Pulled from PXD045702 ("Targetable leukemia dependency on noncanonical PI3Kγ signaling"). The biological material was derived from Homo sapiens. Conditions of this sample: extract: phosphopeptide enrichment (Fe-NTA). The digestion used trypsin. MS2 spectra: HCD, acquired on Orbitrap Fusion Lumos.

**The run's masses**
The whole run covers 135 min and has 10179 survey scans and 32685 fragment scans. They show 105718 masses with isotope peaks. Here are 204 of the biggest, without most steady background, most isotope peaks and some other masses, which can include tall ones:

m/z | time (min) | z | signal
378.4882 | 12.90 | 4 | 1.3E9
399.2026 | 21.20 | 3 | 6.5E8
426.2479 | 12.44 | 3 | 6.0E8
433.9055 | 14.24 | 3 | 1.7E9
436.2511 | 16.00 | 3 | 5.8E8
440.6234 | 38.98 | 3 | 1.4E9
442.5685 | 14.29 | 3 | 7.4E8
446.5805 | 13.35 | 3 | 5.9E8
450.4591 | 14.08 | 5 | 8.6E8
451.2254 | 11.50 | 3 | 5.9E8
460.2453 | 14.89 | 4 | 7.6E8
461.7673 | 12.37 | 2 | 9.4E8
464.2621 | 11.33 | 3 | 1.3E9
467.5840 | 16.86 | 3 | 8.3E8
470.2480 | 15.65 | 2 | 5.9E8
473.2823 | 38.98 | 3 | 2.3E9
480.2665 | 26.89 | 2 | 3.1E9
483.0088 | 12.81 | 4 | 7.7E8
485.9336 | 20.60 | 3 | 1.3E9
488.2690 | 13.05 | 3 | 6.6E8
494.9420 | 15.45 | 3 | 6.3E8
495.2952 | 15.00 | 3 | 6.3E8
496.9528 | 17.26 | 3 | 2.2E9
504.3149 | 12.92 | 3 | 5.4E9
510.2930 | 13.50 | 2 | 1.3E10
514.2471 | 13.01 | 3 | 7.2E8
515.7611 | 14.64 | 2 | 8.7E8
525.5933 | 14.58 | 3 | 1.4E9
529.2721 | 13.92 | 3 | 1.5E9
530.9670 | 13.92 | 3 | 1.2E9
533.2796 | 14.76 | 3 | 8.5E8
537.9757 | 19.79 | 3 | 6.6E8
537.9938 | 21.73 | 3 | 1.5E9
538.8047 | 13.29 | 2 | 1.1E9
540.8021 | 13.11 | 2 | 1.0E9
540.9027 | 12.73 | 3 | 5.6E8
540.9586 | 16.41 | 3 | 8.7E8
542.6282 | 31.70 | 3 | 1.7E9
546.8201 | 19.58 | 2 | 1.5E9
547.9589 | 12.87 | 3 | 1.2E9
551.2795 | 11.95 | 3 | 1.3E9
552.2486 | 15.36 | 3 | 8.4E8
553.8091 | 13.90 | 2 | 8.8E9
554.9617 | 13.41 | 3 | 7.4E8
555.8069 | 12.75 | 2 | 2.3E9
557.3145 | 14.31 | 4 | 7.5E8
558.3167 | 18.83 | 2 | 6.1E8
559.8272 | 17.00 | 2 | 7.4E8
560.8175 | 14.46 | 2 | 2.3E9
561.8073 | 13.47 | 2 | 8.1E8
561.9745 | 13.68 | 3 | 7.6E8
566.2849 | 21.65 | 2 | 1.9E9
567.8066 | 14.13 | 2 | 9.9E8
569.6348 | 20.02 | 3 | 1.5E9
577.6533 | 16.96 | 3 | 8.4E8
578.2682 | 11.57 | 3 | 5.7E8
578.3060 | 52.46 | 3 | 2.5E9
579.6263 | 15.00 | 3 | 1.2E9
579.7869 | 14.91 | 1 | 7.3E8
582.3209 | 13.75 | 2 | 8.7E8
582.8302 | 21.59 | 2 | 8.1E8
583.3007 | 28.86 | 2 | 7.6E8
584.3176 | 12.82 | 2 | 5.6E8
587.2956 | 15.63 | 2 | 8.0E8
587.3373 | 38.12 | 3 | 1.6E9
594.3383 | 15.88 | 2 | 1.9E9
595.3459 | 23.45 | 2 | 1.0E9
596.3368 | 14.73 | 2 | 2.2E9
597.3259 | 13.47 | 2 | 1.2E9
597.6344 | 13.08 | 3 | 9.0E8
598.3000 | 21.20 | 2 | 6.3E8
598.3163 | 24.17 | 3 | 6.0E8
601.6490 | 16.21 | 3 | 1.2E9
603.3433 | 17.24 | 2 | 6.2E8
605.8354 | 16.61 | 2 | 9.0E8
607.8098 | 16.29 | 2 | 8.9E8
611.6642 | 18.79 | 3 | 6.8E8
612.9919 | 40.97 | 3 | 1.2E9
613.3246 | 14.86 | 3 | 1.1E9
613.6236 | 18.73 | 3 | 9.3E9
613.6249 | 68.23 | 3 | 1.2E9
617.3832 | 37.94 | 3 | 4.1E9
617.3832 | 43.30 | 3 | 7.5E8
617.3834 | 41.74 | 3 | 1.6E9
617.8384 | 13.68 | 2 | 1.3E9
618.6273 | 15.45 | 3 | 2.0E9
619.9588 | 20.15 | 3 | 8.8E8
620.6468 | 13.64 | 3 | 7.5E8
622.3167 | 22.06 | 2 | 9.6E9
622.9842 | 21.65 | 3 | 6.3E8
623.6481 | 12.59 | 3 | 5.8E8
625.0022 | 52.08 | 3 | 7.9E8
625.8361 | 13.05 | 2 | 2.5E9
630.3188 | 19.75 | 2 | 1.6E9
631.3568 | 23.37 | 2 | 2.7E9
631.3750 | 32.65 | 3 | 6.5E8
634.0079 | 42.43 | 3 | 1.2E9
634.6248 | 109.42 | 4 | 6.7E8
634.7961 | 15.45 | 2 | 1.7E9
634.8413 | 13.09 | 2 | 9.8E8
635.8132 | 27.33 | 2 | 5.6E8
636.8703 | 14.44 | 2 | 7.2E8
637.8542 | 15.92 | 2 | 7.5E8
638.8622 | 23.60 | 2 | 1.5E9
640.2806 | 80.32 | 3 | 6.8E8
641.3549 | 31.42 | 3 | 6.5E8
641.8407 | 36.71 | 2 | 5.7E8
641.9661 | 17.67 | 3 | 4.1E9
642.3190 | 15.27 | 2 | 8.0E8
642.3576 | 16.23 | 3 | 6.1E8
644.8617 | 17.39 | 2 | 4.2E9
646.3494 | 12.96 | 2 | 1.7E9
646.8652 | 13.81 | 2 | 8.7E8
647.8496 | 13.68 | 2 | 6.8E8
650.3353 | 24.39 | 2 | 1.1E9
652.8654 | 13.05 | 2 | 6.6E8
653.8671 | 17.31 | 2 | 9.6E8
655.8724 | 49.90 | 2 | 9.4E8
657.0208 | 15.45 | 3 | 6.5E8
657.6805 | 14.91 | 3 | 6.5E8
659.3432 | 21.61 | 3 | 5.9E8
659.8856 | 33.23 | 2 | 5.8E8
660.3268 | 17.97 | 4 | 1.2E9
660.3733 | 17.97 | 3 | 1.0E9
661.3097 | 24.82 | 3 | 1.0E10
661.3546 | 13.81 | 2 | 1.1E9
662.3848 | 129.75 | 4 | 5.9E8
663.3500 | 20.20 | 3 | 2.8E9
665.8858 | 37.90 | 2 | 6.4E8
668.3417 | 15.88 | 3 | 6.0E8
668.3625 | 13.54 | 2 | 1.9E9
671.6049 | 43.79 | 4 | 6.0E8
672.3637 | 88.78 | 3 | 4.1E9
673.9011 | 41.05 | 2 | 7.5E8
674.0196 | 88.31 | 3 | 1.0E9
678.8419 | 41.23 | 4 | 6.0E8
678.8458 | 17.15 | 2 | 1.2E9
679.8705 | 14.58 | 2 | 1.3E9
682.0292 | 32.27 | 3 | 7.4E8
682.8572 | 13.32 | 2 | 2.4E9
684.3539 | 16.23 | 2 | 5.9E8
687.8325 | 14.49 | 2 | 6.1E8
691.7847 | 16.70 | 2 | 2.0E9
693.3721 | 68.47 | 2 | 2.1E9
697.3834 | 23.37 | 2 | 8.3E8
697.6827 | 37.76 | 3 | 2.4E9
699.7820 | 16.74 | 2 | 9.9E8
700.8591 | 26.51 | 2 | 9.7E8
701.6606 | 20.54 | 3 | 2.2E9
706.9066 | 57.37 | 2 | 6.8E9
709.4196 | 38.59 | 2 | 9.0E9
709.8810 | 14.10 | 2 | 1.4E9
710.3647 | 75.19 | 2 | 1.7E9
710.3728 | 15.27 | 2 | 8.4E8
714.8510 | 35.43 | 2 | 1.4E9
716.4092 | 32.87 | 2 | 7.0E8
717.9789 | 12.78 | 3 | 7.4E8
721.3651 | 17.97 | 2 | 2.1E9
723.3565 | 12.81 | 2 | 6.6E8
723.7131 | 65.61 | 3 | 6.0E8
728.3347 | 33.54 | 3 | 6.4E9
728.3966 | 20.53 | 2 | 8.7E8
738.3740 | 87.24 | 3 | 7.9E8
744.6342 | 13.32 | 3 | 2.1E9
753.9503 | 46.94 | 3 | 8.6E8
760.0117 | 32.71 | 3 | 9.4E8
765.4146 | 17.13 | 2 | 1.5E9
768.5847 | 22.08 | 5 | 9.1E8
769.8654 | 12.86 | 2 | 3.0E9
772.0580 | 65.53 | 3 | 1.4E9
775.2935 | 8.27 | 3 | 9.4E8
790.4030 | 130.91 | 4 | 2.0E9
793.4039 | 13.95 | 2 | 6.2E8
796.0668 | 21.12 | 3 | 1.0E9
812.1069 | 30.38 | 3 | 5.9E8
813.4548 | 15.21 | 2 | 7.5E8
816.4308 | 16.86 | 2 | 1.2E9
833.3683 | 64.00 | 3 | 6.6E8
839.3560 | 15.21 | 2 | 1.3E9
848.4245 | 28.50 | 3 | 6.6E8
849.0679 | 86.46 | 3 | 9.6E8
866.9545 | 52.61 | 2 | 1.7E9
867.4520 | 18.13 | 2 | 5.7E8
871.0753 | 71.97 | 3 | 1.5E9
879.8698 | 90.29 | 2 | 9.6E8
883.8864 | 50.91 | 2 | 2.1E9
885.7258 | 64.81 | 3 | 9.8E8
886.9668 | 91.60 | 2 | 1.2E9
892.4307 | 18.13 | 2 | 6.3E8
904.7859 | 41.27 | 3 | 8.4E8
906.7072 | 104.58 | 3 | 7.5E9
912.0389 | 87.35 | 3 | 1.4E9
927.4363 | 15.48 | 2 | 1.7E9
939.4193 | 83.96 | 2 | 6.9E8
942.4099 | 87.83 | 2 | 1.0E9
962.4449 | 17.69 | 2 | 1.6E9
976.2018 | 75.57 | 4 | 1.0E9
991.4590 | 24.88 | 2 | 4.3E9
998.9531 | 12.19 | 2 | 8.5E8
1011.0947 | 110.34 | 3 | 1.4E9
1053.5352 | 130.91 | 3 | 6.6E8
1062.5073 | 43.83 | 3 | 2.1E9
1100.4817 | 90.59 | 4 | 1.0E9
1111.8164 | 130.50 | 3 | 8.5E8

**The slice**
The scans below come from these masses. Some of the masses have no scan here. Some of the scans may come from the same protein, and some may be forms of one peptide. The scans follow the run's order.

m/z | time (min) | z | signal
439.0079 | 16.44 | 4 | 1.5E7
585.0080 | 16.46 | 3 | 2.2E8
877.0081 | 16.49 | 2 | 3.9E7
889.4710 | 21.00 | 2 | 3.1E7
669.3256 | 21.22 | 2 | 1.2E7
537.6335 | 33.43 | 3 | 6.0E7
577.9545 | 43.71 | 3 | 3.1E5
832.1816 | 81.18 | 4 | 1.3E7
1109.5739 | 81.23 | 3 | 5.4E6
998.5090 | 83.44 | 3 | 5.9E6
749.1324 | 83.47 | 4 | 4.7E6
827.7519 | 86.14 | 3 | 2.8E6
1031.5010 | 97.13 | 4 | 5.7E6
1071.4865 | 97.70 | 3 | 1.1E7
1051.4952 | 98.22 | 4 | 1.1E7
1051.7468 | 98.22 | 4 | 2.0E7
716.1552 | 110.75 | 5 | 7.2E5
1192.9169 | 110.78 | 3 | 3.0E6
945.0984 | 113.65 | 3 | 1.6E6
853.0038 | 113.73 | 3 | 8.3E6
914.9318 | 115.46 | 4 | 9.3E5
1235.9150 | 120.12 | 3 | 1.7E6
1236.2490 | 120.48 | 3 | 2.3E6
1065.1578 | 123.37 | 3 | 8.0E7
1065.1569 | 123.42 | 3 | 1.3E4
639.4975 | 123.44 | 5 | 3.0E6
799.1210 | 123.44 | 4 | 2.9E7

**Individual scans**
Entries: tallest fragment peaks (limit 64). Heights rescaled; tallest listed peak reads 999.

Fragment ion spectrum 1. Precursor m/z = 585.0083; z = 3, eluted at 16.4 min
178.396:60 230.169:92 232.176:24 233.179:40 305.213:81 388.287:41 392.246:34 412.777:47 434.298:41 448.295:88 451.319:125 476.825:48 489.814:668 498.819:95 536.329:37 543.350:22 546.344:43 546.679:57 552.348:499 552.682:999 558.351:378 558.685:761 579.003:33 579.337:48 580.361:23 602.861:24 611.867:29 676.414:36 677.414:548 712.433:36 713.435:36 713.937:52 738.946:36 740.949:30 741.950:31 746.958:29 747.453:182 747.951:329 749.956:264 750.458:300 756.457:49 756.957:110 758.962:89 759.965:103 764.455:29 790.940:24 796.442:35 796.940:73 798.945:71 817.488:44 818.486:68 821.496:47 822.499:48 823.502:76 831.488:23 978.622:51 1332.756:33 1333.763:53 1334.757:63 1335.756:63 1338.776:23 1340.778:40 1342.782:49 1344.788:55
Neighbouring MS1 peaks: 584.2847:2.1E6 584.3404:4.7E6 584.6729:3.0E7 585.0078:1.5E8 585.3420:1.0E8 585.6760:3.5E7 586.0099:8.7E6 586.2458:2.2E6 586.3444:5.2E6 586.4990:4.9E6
Possible identities:
  (tmtpro)-SK(tmtpro)AT(ph)PEK(tmtpro) | firm
Protein: DNA topoisomerase 2-beta (TOP2B, Q02880)
Fragment assignments: 451.319: y1 | 580.361: y2 | 677.414: y3 | 392.246: b1 | 412.777: b2^2 | 448.295: b3^2 | 831.488: y5-H3PO4 | 978.622: b4-H3PO4 | 489.814: b4-H3PO4^2 | 602.861: b6-H3PO4^2 | 552.348: p-H3PO4^3 | 579.003: p-H2O^3 | 305.213: whole tag | 579.337: p-H2O^3 iso1

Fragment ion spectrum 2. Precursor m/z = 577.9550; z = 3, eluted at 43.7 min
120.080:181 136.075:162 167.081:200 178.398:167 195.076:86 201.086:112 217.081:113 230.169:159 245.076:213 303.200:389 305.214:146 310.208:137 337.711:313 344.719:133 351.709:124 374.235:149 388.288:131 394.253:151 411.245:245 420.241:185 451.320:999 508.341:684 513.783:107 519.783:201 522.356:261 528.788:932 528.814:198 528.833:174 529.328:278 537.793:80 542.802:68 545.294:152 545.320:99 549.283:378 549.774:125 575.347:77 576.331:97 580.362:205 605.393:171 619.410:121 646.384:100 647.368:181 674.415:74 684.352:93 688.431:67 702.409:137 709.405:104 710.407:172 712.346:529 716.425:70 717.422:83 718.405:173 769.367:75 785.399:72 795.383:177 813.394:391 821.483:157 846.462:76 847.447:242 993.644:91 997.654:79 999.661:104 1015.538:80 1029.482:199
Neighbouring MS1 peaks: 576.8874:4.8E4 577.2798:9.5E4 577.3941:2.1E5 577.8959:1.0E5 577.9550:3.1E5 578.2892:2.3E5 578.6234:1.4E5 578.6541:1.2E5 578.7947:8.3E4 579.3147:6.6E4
Possible identities:
  (tmtpro)-DEYTFS(ph)PGK(tmtpro) | firm
Protein: DNA topoisomerase 2-beta (TOP2B, Q02880)
Fragment assignments: 451.320: y1 | 508.341: y2 | 605.393: y3 | 303.200: y3^2 | 420.241: b1 | 549.283: b2 | 712.346: b3 | 813.394: b4 | 674.415: y4-H3PO4 | 337.711: y4-H3PO4^2 | 821.483: y5-H3PO4 | 411.245: y5-H3PO4^2 | 795.383: b4-H2O | 1029.482: b6-H3PO4 | 684.352: a3 | 785.399: a4 | 545.294: p-H3PO4^3 | 120.080: Imm-F | 136.075: Imm-Y | 305.214: whole tag

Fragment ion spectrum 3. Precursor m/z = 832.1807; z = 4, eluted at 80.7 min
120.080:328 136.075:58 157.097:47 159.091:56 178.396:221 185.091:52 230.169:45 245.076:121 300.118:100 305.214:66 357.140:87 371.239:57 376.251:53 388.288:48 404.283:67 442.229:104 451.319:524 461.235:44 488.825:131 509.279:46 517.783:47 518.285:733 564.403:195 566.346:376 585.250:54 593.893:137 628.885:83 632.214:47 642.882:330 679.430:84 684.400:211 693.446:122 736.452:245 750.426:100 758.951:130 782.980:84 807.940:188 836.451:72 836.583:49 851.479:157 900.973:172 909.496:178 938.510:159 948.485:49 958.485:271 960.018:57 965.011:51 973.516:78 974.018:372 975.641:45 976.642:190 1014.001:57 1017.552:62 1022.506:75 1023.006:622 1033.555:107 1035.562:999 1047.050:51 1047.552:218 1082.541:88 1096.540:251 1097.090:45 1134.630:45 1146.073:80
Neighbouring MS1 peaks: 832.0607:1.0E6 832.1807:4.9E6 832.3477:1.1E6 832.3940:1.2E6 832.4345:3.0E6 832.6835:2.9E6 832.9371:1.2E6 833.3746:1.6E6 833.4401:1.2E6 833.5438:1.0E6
Possible identities:
  (tmtpro)-VK(tmtpro)AS(ph)PITNDGEDEFVPSDGLDK(tmtpro) | firm
Protein: DNA topoisomerase 2-beta (TOP2B, Q02880)
Fragment assignments: 451.319: y1 | 566.346: y2 | 679.430: y3 | 736.452: y4 | 851.479: y5 | 938.510: y6 | 1035.562: y7 | 518.285: y7^2 | 1134.630: y8 | 404.283: b1 | 836.583: b2 | 642.882: b6^2 | 750.426: b8^2 | 807.940: b9^2 | 836.451: b10^2 | 900.973: b11^2 | 958.485: b12^2 | 1023.006: b13^2 | 1096.540: b14^2 | 1146.073: b15^2 | 1017.552: y7-H2O | 509.279: y7-H2O^2 | 976.642: b4-H3PO4 | 488.825: b4-H3PO4^2 | 593.893: b6-H3PO4^2 | 684.400: b7-H2O^2 | 758.951: b9-H3PO4^2 | 909.496: b12-H3PO4^2 | 974.018: b13-H3PO4^2 | 1014.001: b13-H2O^2 | 1047.552: b14-H3PO4^2 | 1097.090: b15-H3PO4^2 | 157.097: PS-CO internal | 185.091: PS internal | 245.076: ED internal | 300.118: PSD internal | 357.140: PSDG internal | 585.250: PSDGLD internal | 120.080: Imm-F | 305.214: whole tag

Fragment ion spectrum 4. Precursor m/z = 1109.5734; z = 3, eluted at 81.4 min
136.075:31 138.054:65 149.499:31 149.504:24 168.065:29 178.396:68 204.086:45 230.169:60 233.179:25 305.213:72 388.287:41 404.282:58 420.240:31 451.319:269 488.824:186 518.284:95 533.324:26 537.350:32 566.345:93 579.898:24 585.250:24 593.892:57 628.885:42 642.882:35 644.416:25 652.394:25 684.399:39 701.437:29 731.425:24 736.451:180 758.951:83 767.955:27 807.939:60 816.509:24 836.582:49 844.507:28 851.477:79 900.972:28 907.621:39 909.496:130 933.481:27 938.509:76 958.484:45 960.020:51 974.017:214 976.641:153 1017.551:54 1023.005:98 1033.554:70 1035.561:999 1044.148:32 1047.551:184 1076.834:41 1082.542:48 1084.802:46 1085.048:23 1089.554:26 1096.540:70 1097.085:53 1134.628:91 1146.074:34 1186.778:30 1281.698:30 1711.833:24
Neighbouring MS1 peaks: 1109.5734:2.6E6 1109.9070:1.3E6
Possible identities:
  (tmtpro)-VK(tmtpro)AS(ph)PITNDGEDEFVPSDGLDK(tmtpro) picked at isotope +1 | firm
Protein: DNA topoisomerase 2-beta (TOP2B, Q02880)
Fragment assignments: 451.319: y1 | 566.345: y2 | 736.451: y4 | 851.477: y5 | 938.509: y6 | 1035.561: y7 | 518.284: y7^2 | 1134.628: y8 | 1281.698: y9 | 1711.833: y13 | 404.282: b1 | 836.582: b2 | 907.621: b3 | 642.882: b6^2 | 807.939: b9^2 | 900.972: b11^2 | 958.484: b12^2 | 1023.005: b13^2 | 1096.540: b14^2 | 1146.074: b15^2 | 1017.551: y7-H2O | 976.641: b4-H3PO4 | 488.824: b4-H3PO4^2 | 537.350: b5-H3PO4^2 | 1186.778: b6-H3PO4 | 593.892: b6-H3PO4^2 | 644.416: b7-H3PO4^2 | 684.399: b7-H2O^2 | 701.437: b8-H3PO4^2 | 758.951: b9-H3PO4^2 | 909.496: b12-H3PO4^2 | 974.017: b13-H3PO4^2 | 1047.551: b14-H3PO4^2 | 1097.085: b15-H3PO4^2 | 585.250: PSDGLD internal | 305.213: whole tag

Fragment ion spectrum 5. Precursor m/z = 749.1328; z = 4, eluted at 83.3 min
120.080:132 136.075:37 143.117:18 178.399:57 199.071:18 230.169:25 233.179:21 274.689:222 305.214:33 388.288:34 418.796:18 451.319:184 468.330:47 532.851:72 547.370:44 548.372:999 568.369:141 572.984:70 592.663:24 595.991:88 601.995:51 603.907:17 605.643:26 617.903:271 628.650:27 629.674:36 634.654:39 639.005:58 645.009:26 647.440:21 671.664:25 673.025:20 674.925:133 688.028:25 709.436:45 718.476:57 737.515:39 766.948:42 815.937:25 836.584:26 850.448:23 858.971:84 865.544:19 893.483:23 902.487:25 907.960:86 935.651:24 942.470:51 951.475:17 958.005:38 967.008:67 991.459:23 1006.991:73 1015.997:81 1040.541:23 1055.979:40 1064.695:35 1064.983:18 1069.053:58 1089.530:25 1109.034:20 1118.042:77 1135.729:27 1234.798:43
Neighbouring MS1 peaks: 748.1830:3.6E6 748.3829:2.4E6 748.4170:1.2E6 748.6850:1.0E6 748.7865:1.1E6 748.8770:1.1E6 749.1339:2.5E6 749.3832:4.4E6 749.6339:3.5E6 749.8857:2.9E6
Possible identities:
  (tmtpro)-K(tmtpro)VVEAVNS(ph)DS(ph)DSEFGIPK(tmtpro) | good
Protein: DNA topoisomerase 2-beta (TOP2B, Q02880)
Fragment assignments: 451.319: y1 | 548.372: y2 | 274.689: y2^2 | 718.476: y4 | 865.544: y5 | 737.515: b1 | 836.584: b2 | 418.796: b2^2 | 935.651: b3 | 468.330: b3^2 | 1064.695: b4 | 532.851: b4^2 | 1135.729: b5 | 568.369: b5^2 | 1234.798: b6 | 617.903: b6^2 | 674.925: b7^2 | 815.937: b9^2 | 1064.983: b13^2 | 709.436: b8-H3PO4^2 | 766.948: b9-H3PO4^2 | 850.448: b10-H3PO4^2 | 907.960: b11-H3PO4^2 | 951.475: b12-H3PO4^2 | 991.459: b12-H2O^2 | 1015.997: b13-H3PO4^2 | 1055.979: b13-H2O^2 | 1089.530: b14-H3PO4^2 | 1118.042: b15-H3PO4^2 | 120.080: Imm-F | 305.214: whole tag

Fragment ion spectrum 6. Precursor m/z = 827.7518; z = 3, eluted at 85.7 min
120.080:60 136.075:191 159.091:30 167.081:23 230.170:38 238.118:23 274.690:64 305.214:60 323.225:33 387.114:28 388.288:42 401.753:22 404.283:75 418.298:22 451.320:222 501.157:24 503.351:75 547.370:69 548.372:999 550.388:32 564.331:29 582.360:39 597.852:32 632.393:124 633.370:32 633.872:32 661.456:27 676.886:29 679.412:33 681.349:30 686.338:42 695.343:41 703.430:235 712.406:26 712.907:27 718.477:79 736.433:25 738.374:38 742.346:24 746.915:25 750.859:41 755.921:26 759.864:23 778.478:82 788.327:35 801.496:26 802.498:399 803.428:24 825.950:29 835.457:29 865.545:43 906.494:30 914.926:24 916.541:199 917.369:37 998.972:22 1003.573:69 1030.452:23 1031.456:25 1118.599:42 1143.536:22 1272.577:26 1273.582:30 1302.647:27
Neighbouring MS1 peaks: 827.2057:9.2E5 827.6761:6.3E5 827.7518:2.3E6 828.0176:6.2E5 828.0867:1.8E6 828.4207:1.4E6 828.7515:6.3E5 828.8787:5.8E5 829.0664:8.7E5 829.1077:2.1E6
Against scan 5, the neutral mass is about 512.27 Da lighter. Shared peaks include scan 5's y1, y2, y2^2, y4 and y5.
Possible identities:
  (tmtpro)-VVEAVNSDS(ph)DSEFGIPK(tmtpro) | tentative
  (tmtpro)-VVEAVNSDSDS(ph)EFGIPK(tmtpro) | tentative
Protein: DNA topoisomerase 2-beta (TOP2B, Q02880)
Fragment assignments under the best match: 451.320: y1 | 548.372: y2 | 274.690: y2^2 | 661.456: y3 | 718.477: y4 | 865.545: y5 | 404.283: b1 | 503.351: b2 | 632.393: b3 | 703.430: b4 | 802.498: b5 | 916.541: b6 | 1003.573: b7 | 1118.599: b8 | 1302.647: b10-H3PO4 | 120.080: Imm-F | 305.214: whole tag

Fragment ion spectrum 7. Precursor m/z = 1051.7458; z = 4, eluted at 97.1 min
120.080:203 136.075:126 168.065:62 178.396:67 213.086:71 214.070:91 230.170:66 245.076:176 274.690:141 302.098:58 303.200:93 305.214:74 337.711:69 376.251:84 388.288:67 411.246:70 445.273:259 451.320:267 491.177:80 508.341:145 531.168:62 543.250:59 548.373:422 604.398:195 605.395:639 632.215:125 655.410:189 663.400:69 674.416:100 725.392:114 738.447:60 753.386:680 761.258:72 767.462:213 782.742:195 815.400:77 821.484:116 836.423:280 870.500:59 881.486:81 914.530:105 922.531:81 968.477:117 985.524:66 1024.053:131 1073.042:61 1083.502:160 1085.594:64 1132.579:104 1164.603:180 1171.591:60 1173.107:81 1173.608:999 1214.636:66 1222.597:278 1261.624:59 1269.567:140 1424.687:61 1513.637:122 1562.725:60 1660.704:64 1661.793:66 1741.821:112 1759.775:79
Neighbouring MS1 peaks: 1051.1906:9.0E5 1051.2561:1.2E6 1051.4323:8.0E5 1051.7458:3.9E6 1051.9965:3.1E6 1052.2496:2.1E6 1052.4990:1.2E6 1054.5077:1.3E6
Possible identities:
  (tmtpro)-AS(ph)PITNDGEDEFVPSDGLDK(tmtpro)DEYTFS(ph)PGK(tmtpro) picked at isotope +1 | firm
Protein: DNA topoisomerase 2-beta (TOP2B, Q02880)
Fragment assignments: 451.320: y1 | 508.341: y2 | 605.395: y3 | 303.200: y3^2 | 1073.042: y13^2 | 1222.597: y16^2 | 815.400: y16^3 | 376.251: b1 | 543.250: b2 | 753.386: b4 | 968.477: b6 | 1083.502: b7 | 1269.567: b9 | 1513.637: b11 | 1660.704: b12 | 1759.775: b13 | 674.416: y4-H3PO4 | 337.711: y4-H3PO4^2 | 821.484: y5-H3PO4 | 411.246: y5-H3PO4^2 | 922.531: y6-H3PO4 | 1085.594: y7-H3PO4 | 1214.636: y8-H3PO4 | 881.486: y10-H3PO4^2 | 1024.053: y13-H3PO4^2 | 1173.608: y16-H3PO4^2 | 445.273: b2-H3PO4 | 655.410: b4-H3PO4 | 836.423: b5-H2O | 870.500: b6-H3PO4 | 985.524: b7-H3PO4 | 1171.591: b9-H3PO4 | 1562.725: b12-H3PO4 | 1661.793: b13-H3PO4 | 725.392: a4 | 245.076: ED internal | 302.098: DGE internal | 120.080: Imm-F | 136.075: Imm-Y | 305.214: whole tag

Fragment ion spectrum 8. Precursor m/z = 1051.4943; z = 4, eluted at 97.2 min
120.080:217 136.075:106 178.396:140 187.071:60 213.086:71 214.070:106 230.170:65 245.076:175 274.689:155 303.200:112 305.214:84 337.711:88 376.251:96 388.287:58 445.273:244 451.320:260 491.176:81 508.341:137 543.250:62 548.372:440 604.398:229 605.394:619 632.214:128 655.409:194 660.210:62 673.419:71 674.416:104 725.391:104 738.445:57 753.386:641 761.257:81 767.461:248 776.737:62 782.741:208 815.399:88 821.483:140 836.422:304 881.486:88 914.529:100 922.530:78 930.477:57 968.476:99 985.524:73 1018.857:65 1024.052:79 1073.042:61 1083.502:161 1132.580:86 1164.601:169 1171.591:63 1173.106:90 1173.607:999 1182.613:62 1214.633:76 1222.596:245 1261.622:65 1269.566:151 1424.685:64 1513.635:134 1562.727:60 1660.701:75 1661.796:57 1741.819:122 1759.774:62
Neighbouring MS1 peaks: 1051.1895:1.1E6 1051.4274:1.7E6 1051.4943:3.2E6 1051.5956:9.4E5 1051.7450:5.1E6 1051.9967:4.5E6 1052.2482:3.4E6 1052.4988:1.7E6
Compared with scan 2, this peptide measures about 2471.10 Da heavier. The peaks in common include that scan's y1, y2, y3 and y3^2.
Possible identities:
  (tmtpro)-AS(ph)PITNDGEDEFVPSDGLDK(tmtpro)DEYTFS(ph)PGK(tmtpro) | firm
Protein: DNA topoisomerase 2-beta (TOP2B, Q02880)
Fragment assignments: 451.320: y1 | 508.341: y2 | 605.394: y3 | 303.200: y3^2 | 930.477: y10^2 | 1073.042: y13^2 | 1222.596: y16^2 | 815.399: y16^3 | 376.251: b1 | 543.250: b2 | 753.386: b4 | 968.476: b6 | 1083.502: b7 | 1269.566: b9 | 1513.635: b11 | 1660.701: b12 | 1759.774: b13 | 674.416: y4-H3PO4 | 337.711: y4-H3PO4^2 | 821.483: y5-H3PO4 | 922.530: y6-H3PO4 | 1214.633: y8-H3PO4 | 881.486: y10-H3PO4^2 | 1024.052: y13-H3PO4^2 | 1173.607: y16-H3PO4^2 | 445.273: b2-H3PO4 | 655.409: b4-H3PO4 | 836.422: b5-H2O | 985.524: b7-H3PO4 | 1171.591: b9-H3PO4 | 1562.727: b12-H3PO4 | 1661.796: b13-H3PO4 | 725.391: a4 | 187.071: GE internal | 245.076: ED internal | 120.080: Imm-F | 136.075: Imm-Y | 305.214: whole tag

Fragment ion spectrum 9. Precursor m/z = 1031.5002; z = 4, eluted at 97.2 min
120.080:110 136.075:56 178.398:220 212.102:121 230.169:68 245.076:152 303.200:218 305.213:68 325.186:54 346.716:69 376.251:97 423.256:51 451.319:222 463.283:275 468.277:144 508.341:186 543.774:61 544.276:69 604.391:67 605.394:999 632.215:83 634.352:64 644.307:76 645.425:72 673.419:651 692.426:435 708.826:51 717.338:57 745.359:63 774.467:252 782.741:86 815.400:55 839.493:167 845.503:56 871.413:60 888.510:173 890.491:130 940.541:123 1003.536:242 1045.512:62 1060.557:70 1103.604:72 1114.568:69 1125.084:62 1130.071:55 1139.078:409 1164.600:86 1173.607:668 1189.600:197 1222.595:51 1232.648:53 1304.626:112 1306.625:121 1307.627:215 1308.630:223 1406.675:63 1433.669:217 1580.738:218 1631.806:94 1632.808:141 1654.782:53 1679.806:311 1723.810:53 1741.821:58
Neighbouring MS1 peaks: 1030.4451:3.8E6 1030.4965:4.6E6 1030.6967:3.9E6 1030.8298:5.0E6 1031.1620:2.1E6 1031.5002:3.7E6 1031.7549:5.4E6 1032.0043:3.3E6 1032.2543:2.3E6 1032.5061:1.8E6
Against scan 8, this peptide measures about 79.98 Da lighter. Shared peaks include scan 8's b1, y1, y2, y3, y3^2, y16^2 and y16^3. Shifted by that mass: scan 8's b2 to 463.283, b4 to 673.419, b6 to 888.510, b7 to 1003.536, b9 to 1189.600.
Possible identities:
  (tmtpro)-ASPITNDGEDEFVPS(ph)DGLDK(tmtpro)DEYTFSPGK(tmtpro) | firm
Protein: DNA topoisomerase 2-beta (TOP2B, Q02880)
Fragment assignments: 451.319: y1 | 508.341: y2 | 605.394: y3 | 303.200: y3^2 | 692.426: y4 | 346.716: y4^2 | 839.493: y5 | 940.541: y6 | 1103.604: y7 | 1232.648: y8 | 890.491: y10^2 | 1222.595: y16^2 | 815.400: y16^3 | 376.251: b1 | 463.283: b2 | 673.419: b4 | 774.467: b5 | 888.510: b6 | 1003.536: b7 | 1060.557: b8 | 1189.600: b9 | 1304.626: b10 | 1433.669: b11 | 1580.738: b12 | 1679.806: b13 | 1125.084: y15-H3PO4^2 | 1173.607: y16-H3PO4^2 | 645.425: a4 | 245.076: ED internal | 120.080: Imm-F | 136.075: Imm-Y | 305.213: whole tag

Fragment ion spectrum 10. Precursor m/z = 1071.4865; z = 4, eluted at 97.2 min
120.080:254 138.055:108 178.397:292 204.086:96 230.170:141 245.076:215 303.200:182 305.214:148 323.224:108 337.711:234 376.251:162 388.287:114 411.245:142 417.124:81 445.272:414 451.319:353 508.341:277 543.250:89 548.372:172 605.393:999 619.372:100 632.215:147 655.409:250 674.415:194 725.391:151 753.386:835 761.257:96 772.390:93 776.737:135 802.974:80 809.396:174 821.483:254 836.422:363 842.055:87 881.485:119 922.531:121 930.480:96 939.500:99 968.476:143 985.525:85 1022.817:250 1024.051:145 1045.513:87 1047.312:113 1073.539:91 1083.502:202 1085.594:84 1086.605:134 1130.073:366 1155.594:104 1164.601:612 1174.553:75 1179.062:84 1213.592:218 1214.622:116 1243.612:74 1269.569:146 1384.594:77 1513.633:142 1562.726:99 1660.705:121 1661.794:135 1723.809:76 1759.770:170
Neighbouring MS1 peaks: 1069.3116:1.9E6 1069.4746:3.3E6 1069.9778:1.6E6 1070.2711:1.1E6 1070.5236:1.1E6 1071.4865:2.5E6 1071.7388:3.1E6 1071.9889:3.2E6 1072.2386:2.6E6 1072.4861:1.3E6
Relative to scan 8, this peptide measures about 79.97 Da heavier. Shared peaks include that scan's b11, b12, b13, y1, y2, y3, y3^2 and y10^2. Moved by the same mass, divided by the ion's charge: that scan's y16^3 to 842.055.
Possible identities:
  (tmtpro)-AS(ph)PITNDGEDEFVPS(ph)DGLDK(tmtpro)DEYTFS(ph)PGK(tmtpro) | firm
Protein: DNA topoisomerase 2-beta (TOP2B, Q02880)
Fragment assignments: 451.319: y1 | 508.341: y2 | 605.393: y3 | 303.200: y3^2 | 772.390: y4 | 930.480: y10^2 | 842.055: y16^3 | 376.251: b1 | 543.250: b2 | 753.386: b4 | 968.476: b6 | 1083.502: b7 | 1269.569: b9 | 1384.594: b10 | 1513.633: b11 | 1660.705: b12 | 1759.770: b13 | 674.415: y4-H3PO4 | 337.711: y4-H3PO4^2 | 821.483: y5-H3PO4 | 411.245: y5-H3PO4^2 | 922.531: y6-H3PO4 | 1085.594: y7-H3PO4 | 881.485: y10-H3PO4^2 | 1024.051: y13-H3PO4^2 | 1213.592: y16-H3PO4^2 | 445.272: b2-H3PO4 | 655.409: b4-H3PO4 | 836.422: b5-H2O | 985.525: b7-H3PO4 | 1562.726: b12-H3PO4 | 1661.794: b13-H3PO4 | 725.391: a4 | 245.076: ED internal | 417.124: DGED internal | 120.080: Imm-F | 305.214: whole tag

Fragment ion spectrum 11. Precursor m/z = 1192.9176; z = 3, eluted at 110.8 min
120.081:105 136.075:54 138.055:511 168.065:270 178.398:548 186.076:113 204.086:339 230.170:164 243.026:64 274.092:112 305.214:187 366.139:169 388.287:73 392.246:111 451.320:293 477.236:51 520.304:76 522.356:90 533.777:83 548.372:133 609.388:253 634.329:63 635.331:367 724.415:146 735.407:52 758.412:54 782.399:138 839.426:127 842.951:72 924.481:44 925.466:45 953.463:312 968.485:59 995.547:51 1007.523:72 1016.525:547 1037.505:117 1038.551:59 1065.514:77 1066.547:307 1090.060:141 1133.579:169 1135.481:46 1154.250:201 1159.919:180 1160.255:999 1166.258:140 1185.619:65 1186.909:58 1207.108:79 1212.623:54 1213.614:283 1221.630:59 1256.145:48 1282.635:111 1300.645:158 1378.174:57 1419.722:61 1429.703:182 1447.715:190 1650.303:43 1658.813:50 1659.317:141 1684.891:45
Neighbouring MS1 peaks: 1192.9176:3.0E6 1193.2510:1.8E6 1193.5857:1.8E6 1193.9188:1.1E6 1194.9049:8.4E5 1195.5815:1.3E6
Possible identities:
  (tmtpro)-SQDFGNLFSFPSYSQK(tmtpro)S(ph)EDDSAK(tmtpro) | firm
Protein: DNA topoisomerase 2-beta (TOP2B, Q02880)
Fragment assignments: 451.320: y1 | 522.356: y2 | 609.388: y3 | 724.415: y4 | 968.485: y6 | 1135.481: y7 | 1065.514: y13^2 | 392.246: b1 | 520.304: b2 | 635.331: b3 | 782.399: b4 | 839.426: b5 | 953.463: b6 | 1066.547: b7 | 1213.614: b8 | 1300.645: b9 | 1447.715: b10 | 1221.630: b16^2 | 1037.505: y7-H3PO4 | 735.407: y8-H3PO4^2 | 1684.891: y10-H3PO4 | 842.951: y10-H3PO4^2 | 924.481: y11-H3PO4^2 | 1016.525: y13-H3PO4^2 | 1090.060: y14-H3PO4^2 | 1133.579: y15-H3PO4^2 | 1207.108: y16-H3PO4^2 | 1282.635: b9-H2O | 1429.703: b10-H2O | 1212.623: b16-H2O^2 | 1256.145: b17-H3PO4^2 | 1378.174: b19-H3PO4^2 | 925.466: a6 | 1038.551: a7 | 1185.619: a8 | 1419.722: a10 | 1160.255: p-H3PO4^3 | 1186.909: p-H2O^3 | 995.547: PSYSQK(tmtpro) internal | 120.081: Imm-F | 136.075: Imm-Y | 305.214: whole tag

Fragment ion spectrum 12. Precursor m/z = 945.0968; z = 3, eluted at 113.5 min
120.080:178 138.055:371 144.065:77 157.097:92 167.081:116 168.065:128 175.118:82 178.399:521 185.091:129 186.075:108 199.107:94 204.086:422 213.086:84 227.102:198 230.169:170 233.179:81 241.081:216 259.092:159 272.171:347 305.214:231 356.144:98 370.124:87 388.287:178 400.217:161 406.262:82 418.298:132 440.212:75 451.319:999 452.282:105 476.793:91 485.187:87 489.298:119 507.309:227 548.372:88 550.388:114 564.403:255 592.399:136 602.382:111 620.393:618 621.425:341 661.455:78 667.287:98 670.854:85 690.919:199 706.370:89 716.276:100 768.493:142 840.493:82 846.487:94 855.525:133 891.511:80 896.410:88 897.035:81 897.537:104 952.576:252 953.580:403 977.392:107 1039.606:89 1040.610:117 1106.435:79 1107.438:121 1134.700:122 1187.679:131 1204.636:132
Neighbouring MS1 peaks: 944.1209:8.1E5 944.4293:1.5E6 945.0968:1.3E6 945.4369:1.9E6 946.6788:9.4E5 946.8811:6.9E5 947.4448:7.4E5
Possible identities:
  (tmtpro)-FDS(ph)NEEDS(ph)ASVFSPSFGLK(tmtpro) picked at isotope +2 | tentative
  (tmtpro)-FDS(ph)NEEDSAS(ph)VFSPSFGLK(tmtpro) picked at isotope +2 | tentative
  (tmtpro)-FDS(ph)NEEDSASVFS(ph)PSFGLK(tmtpro) picked at isotope +2 | speculative
Protein: DNA topoisomerase 2-beta (TOP2B, Q02880)
Fragment assignments under the best match: 451.319: y1 | 564.403: y2 | 621.425: y3 | 768.493: y4 | 855.525: y5 | 952.576: y6 | 476.793: y6^2 | 1039.606: y7 | 452.282: b1 | 977.392: b5 | 1106.435: b6 | 120.080: Imm-F | 305.214: whole tag | 953.580: y6 iso1 | 1040.610: y7 iso1 | 1107.438: b6 iso1

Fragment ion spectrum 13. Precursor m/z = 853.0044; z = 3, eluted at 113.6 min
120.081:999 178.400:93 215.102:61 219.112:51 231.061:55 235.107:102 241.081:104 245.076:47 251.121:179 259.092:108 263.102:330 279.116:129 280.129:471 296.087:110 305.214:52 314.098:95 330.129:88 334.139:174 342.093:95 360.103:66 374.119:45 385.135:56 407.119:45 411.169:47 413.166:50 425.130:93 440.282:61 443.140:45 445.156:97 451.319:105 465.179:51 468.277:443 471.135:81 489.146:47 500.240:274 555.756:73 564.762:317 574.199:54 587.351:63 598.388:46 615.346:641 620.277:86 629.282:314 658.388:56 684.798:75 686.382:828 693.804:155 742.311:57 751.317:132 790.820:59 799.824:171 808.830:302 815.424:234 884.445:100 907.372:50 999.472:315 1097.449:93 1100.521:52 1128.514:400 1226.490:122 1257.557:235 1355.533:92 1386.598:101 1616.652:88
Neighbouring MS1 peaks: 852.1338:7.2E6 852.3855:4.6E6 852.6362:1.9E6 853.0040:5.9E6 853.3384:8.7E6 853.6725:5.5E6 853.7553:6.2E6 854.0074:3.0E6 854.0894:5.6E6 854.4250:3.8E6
Possible identities:
  (tmtpro)-YFAES(ph)DEEEDDVDFAMFN | firm
Protein: DNA topoisomerase 2-beta (TOP2B, Q02880)
Fragment assignments: 280.129: y2 | 411.169: y3 | 468.277: b1 | 615.346: b2 | 686.382: b3 | 815.424: b4 | 1097.449: b6 | 1226.490: b7 | 1355.533: b8 | 263.102: y2-NH3 | 465.179: y4-NH3 | 884.445: b5-H3PO4 | 999.472: b6-H3PO4 | 1128.514: b7-H3PO4 | 1257.557: b8-H3PO4 | 1386.598: b9-H3PO4 | 1616.652: b11-H3PO4 | 440.282: a1 | 587.351: a2 | 658.388: a3 | 215.102: DV internal | 219.112: FA internal | 231.061: DD internal | 241.081: EE-H2O internal | 245.076: DE internal | 251.121: MF-CO internal | 259.092: EE internal | 279.116: MF internal | 330.129: DDV internal | 334.139: DFA internal | 342.093: EDD-H2O internal | 360.103: EDD internal | 374.119: DEE internal | 445.156: DDVD internal | 489.146: EEDD internal | 120.081: Imm-F | 305.214: whole tag

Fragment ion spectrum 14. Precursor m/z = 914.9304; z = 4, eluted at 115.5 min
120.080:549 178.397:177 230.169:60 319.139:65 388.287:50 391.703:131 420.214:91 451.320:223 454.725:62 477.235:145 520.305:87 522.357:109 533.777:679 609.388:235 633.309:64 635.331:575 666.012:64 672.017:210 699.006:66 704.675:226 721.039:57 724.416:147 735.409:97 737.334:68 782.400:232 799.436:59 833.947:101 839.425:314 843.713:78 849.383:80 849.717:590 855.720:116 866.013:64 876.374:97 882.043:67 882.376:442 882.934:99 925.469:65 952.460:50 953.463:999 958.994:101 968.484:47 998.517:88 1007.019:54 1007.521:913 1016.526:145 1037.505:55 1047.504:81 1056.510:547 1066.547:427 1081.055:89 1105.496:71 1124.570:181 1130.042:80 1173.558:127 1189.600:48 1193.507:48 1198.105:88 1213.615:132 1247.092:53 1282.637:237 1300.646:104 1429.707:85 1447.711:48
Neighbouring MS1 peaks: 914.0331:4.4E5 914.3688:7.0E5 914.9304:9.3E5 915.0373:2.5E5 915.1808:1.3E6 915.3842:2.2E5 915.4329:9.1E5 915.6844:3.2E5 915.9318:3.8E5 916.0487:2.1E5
Compared with scan 11, this peptide measures about 79.96 Da heavier. The peaks in common include scan 11's b8, b9, b10, y1, y2, y3, y4 and y6. Shifted by that mass, divided by the ion's charge: scan 11's y13^2 to 1105.496.
Possible identities:
  (tmtpro)-SQDFGNLFSFPSYS(ph)QK(tmtpro)S(ph)EDDSAK(tmtpro) | good
  (tmtpro)-SQDFGNLFSFPS(ph)YSQK(tmtpro)S(ph)EDDSAK(tmtpro) | speculative
Protein: DNA topoisomerase 2-beta (TOP2B, Q02880)
Fragment assignments under the best match: 451.320: y1 | 522.357: y2 | 609.388: y3 | 724.416: y4 | 968.484: y6 | 1105.496: y13^2 | 737.334: y13^3 | 520.305: b2 | 635.331: b3 | 782.400: b4 | 839.425: b5 | 953.463: b6 | 1066.547: b7 | 1213.615: b8 | 1300.646: b9 | 1447.711: b10 | 1037.505: y7-H3PO4 | 735.409: y8-H3PO4^2 | 799.436: y9-H3PO4^2 | 882.934: y10-H3PO4^2 | 1056.510: y13-H3PO4^2 | 1130.042: y14-H3PO4^2 | 1173.558: y15-H3PO4^2 | 1247.092: y16-H3PO4^2 | 1282.637: b9-H2O | 1429.707: b10-H2O | 925.469: a6 | 319.139: FGN internal | 120.080: Imm-F

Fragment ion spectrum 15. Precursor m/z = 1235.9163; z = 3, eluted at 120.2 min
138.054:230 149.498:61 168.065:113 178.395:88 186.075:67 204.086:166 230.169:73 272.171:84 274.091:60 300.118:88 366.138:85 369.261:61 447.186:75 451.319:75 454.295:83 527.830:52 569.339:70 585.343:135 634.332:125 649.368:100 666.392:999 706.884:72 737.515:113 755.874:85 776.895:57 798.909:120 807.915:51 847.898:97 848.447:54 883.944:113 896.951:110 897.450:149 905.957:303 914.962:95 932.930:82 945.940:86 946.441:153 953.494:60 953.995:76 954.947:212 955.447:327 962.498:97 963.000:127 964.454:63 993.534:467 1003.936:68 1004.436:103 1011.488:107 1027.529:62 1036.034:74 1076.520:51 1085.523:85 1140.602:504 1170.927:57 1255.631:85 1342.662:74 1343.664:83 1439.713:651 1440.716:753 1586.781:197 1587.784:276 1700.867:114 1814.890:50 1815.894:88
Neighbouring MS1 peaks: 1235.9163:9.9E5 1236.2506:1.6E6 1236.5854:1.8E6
Possible identities:
  (tmtpro)-K(tmtpro)TS(ph)FDQDS(ph)DVDIFPSDFPTEPPSLPR | fair
  (tmtpro)-K(tmtpro)T(ph)SFDQDS(ph)DVDIFPSDFPTEPPSLPR | speculative
Protein: DNA topoisomerase 2-beta (TOP2B, Q02880)
Fragment assignments under the best match: 272.171: y2 | 569.339: y5 | 666.392: y6 | 993.534: y9 | 1140.602: y10 | 1255.631: y11 | 1342.662: y12 | 1439.713: y13 | 1586.781: y14 | 1814.890: y16 | 737.515: b1 | 369.261: b1^2 | 634.332: b5^2 | 755.874: b7^2 | 1003.936: b11^2 | 649.368: y6-NH3 | 454.295: b3-H3PO4^2 | 527.830: b4-H3PO4^2 | 585.343: b5-H3PO4^2 | 706.884: b7-H3PO4^2 | 847.898: b9-H3PO4^2 | 954.947: b11-H3PO4^2 | 1011.488: b12-H3PO4^2 | 300.118: PSD internal | 447.186: FPSD internal | 955.447: b11-H3PO4^2 iso1 | 1004.436: b11^2 iso1 | 1343.664: y12 iso1 | 1440.716: y13 iso1 | 1587.784: y14 iso1 | 1815.894: y16 iso1

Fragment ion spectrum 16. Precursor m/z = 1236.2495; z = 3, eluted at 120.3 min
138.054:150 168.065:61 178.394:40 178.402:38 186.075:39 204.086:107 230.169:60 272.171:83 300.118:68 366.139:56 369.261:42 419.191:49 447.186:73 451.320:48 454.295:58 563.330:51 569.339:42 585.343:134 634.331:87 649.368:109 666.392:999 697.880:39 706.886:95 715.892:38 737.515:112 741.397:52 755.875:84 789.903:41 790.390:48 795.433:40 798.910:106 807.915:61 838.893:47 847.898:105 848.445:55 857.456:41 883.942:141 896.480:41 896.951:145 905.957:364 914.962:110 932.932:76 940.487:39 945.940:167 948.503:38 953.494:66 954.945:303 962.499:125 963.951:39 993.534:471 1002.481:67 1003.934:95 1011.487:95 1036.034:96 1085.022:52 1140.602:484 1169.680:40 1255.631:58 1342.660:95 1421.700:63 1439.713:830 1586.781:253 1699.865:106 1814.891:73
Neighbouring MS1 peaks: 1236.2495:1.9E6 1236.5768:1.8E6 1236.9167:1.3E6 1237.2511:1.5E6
Possible identities:
  (tmtpro)-K(tmtpro)TS(ph)FDQDS(ph)DVDIFPSDFPTEPPSLPR picked at isotope +1 | fair
  (tmtpro)-K(tmtpro)T(ph)SFDQDS(ph)DVDIFPSDFPTEPPSLPR picked at isotope +1 | speculative
Protein: DNA topoisomerase 2-beta (TOP2B, Q02880)
Fragment assignments under the best match: 272.171: y2 | 569.339: y5 | 666.392: y6 | 795.433: y7 | 896.480: y8 | 993.534: y9 | 1140.602: y10 | 1255.631: y11 | 1342.660: y12 | 1439.713: y13 | 1586.781: y14 | 1699.865: y15 | 1814.891: y16 | 737.515: b1 | 369.261: b1^2 | 634.331: b5^2 | 755.875: b7^2 | 1003.934: b11^2 | 649.368: y6-NH3 | 1421.700: y13-H2O | 454.295: b3-H3PO4^2 | 1169.680: b5-H3PO4 | 585.343: b5-H3PO4^2 | 706.886: b7-H3PO4^2 | 790.390: b8-H3PO4^2 | 847.898: b9-H3PO4^2 | 954.945: b11-H3PO4^2 | 1011.487: b12-H3PO4^2 | 1085.022: b13-H3PO4^2 | 300.118: PSD internal | 447.186: FPSD internal

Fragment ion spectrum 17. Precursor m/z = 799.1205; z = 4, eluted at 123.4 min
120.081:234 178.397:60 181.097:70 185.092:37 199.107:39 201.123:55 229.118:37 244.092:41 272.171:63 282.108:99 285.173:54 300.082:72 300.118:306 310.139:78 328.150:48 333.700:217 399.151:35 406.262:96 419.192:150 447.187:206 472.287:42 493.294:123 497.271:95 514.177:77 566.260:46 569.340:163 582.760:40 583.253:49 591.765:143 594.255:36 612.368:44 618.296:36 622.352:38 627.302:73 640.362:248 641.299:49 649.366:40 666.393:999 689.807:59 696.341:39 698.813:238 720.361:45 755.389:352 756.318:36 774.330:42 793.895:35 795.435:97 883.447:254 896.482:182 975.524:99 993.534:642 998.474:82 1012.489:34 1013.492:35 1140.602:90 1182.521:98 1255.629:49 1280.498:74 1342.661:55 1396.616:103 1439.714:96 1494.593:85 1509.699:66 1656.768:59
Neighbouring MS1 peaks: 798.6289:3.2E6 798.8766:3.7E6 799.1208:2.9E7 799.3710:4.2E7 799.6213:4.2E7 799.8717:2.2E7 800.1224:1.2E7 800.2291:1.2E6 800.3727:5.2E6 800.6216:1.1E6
Possible identities:
  (tmtpro)-TSFDQDS(ph)DVDIFPSDFPTEPPSLPR | firm
Protein: DNA topoisomerase 2-beta (TOP2B, Q02880)
Fragment assignments: 272.171: y2 | 472.287: y4 | 569.340: y5 | 285.173: y5^2 | 666.393: y6 | 333.700: y6^2 | 795.435: y7 | 896.482: y8 | 993.534: y9 | 497.271: y9^2 | 1140.602: y10 | 1255.629: y11 | 1342.661: y12 | 1439.714: y13 | 720.361: y13^2 | 793.895: y14^2 | 406.262: b1 | 493.294: b2 | 640.362: b3 | 755.389: b4 | 883.447: b5 | 998.474: b6 | 1280.498: b8 | 1494.593: b10 | 649.366: y6-NH3 | 975.524: y9-H2O | 622.352: b3-H2O | 1182.521: b8-H3PO4 | 1396.616: b10-H3PO4 | 1509.699: b11-H3PO4 | 1656.768: b12-H3PO4 | 612.368: a3 | 181.097: PT-H2O internal | 185.092: PS internal | 199.107: PT internal | 201.123: SL internal | 229.118: DI internal | 244.092: DQ internal | 282.108: PSD-H2O internal | 300.118: PSD internal | 310.139: PTE-H2O internal | 328.150: PTE internal | 447.187: FPSD internal | 120.081: Imm-F

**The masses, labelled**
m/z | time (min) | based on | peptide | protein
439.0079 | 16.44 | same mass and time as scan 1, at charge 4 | (tmtpro)-SK(tmtpro)AT(ph)PEK(tmtpro) | TOP2B
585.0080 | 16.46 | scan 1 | (tmtpro)-SK(tmtpro)AT(ph)PEK(tmtpro) | TOP2B
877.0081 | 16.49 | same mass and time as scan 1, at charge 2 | (tmtpro)-SK(tmtpro)AT(ph)PEK(tmtpro) | TOP2B
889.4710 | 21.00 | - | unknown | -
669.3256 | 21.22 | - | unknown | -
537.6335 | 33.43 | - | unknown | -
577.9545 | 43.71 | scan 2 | (tmtpro)-DEYTFS(ph)PGK(tmtpro) | TOP2B
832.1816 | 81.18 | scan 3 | (tmtpro)-VK(tmtpro)AS(ph)PITNDGEDEFVPSDGLDK(tmtpro) | TOP2B
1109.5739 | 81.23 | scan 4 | (tmtpro)-VK(tmtpro)AS(ph)PITNDGEDEFVPSDGLDK(tmtpro) picked at isotope +1 | TOP2B
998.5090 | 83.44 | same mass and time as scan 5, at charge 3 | (tmtpro)-K(tmtpro)VVEAVNS(ph)DS(ph)DSEFGIPK(tmtpro) | TOP2B
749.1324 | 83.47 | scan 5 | (tmtpro)-K(tmtpro)VVEAVNS(ph)DS(ph)DSEFGIPK(tmtpro) | TOP2B
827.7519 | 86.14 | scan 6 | (tmtpro)-VVEAVNSDS(ph)DSEFGIPK(tmtpro) (site uncertain) | TOP2B
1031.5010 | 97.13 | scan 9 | (tmtpro)-ASPITNDGEDEFVPS(ph)DGLDK(tmtpro)DEYTFSPGK(tmtpro) | TOP2B
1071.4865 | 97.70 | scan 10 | (tmtpro)-AS(ph)PITNDGEDEFVPS(ph)DGLDK(tmtpro)DEYTFS(ph)PGK(tmtpro) | TOP2B
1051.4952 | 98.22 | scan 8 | (tmtpro)-AS(ph)PITNDGEDEFVPSDGLDK(tmtpro)DEYTFS(ph)PGK(tmtpro) | TOP2B
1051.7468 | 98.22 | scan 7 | (tmtpro)-AS(ph)PITNDGEDEFVPSDGLDK(tmtpro)DEYTFS(ph)PGK(tmtpro) picked at isotope +1 | TOP2B
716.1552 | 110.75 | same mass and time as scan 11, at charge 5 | (tmtpro)-SQDFGNLFSFPSYSQK(tmtpro)S(ph)EDDSAK(tmtpro) | TOP2B
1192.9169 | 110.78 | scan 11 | (tmtpro)-SQDFGNLFSFPSYSQK(tmtpro)S(ph)EDDSAK(tmtpro) | TOP2B
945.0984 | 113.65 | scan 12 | (tmtpro)-FDS(ph)NEEDS(ph)ASVFSPSFGLK(tmtpro) picked at isotope +2 (site uncertain) | TOP2B
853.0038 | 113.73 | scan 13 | (tmtpro)-YFAES(ph)DEEEDDVDFAMFN | TOP2B
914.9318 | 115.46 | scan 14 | (tmtpro)-SQDFGNLFSFPSYS(ph)QK(tmtpro)S(ph)EDDSAK(tmtpro) (site uncertain) | TOP2B
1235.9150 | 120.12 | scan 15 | (tmtpro)-K(tmtpro)TS(ph)FDQDS(ph)DVDIFPSDFPTEPPSLPR (site uncertain) | TOP2B
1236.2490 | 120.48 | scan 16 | (tmtpro)-K(tmtpro)TS(ph)FDQDS(ph)DVDIFPSDFPTEPPSLPR picked at isotope +1 (site uncertain) | TOP2B
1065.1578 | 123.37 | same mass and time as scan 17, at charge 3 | (tmtpro)-TSFDQDS(ph)DVDIFPSDFPTEPPSLPR | TOP2B
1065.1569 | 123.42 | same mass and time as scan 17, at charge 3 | (tmtpro)-TSFDQDS(ph)DVDIFPSDFPTEPPSLPR | TOP2B
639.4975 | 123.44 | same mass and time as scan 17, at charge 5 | (tmtpro)-TSFDQDS(ph)DVDIFPSDFPTEPPSLPR | TOP2B
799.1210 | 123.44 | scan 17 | (tmtpro)-TSFDQDS(ph)DVDIFPSDFPTEPPSLPR | TOP2B

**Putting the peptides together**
- Scans 1, 2, 3, 4, 5, 6, 7, 8, 9, 10, 11, 12, 13, 14, 15, 16 and 17: 11 peptides of DNA topoisomerase 2-beta (TOP2B, Q02880). These scans cover residues 1397-1434, 1441-1482, 1515-1532, 1574-1599 and 1609-1626 of its 1626 residues.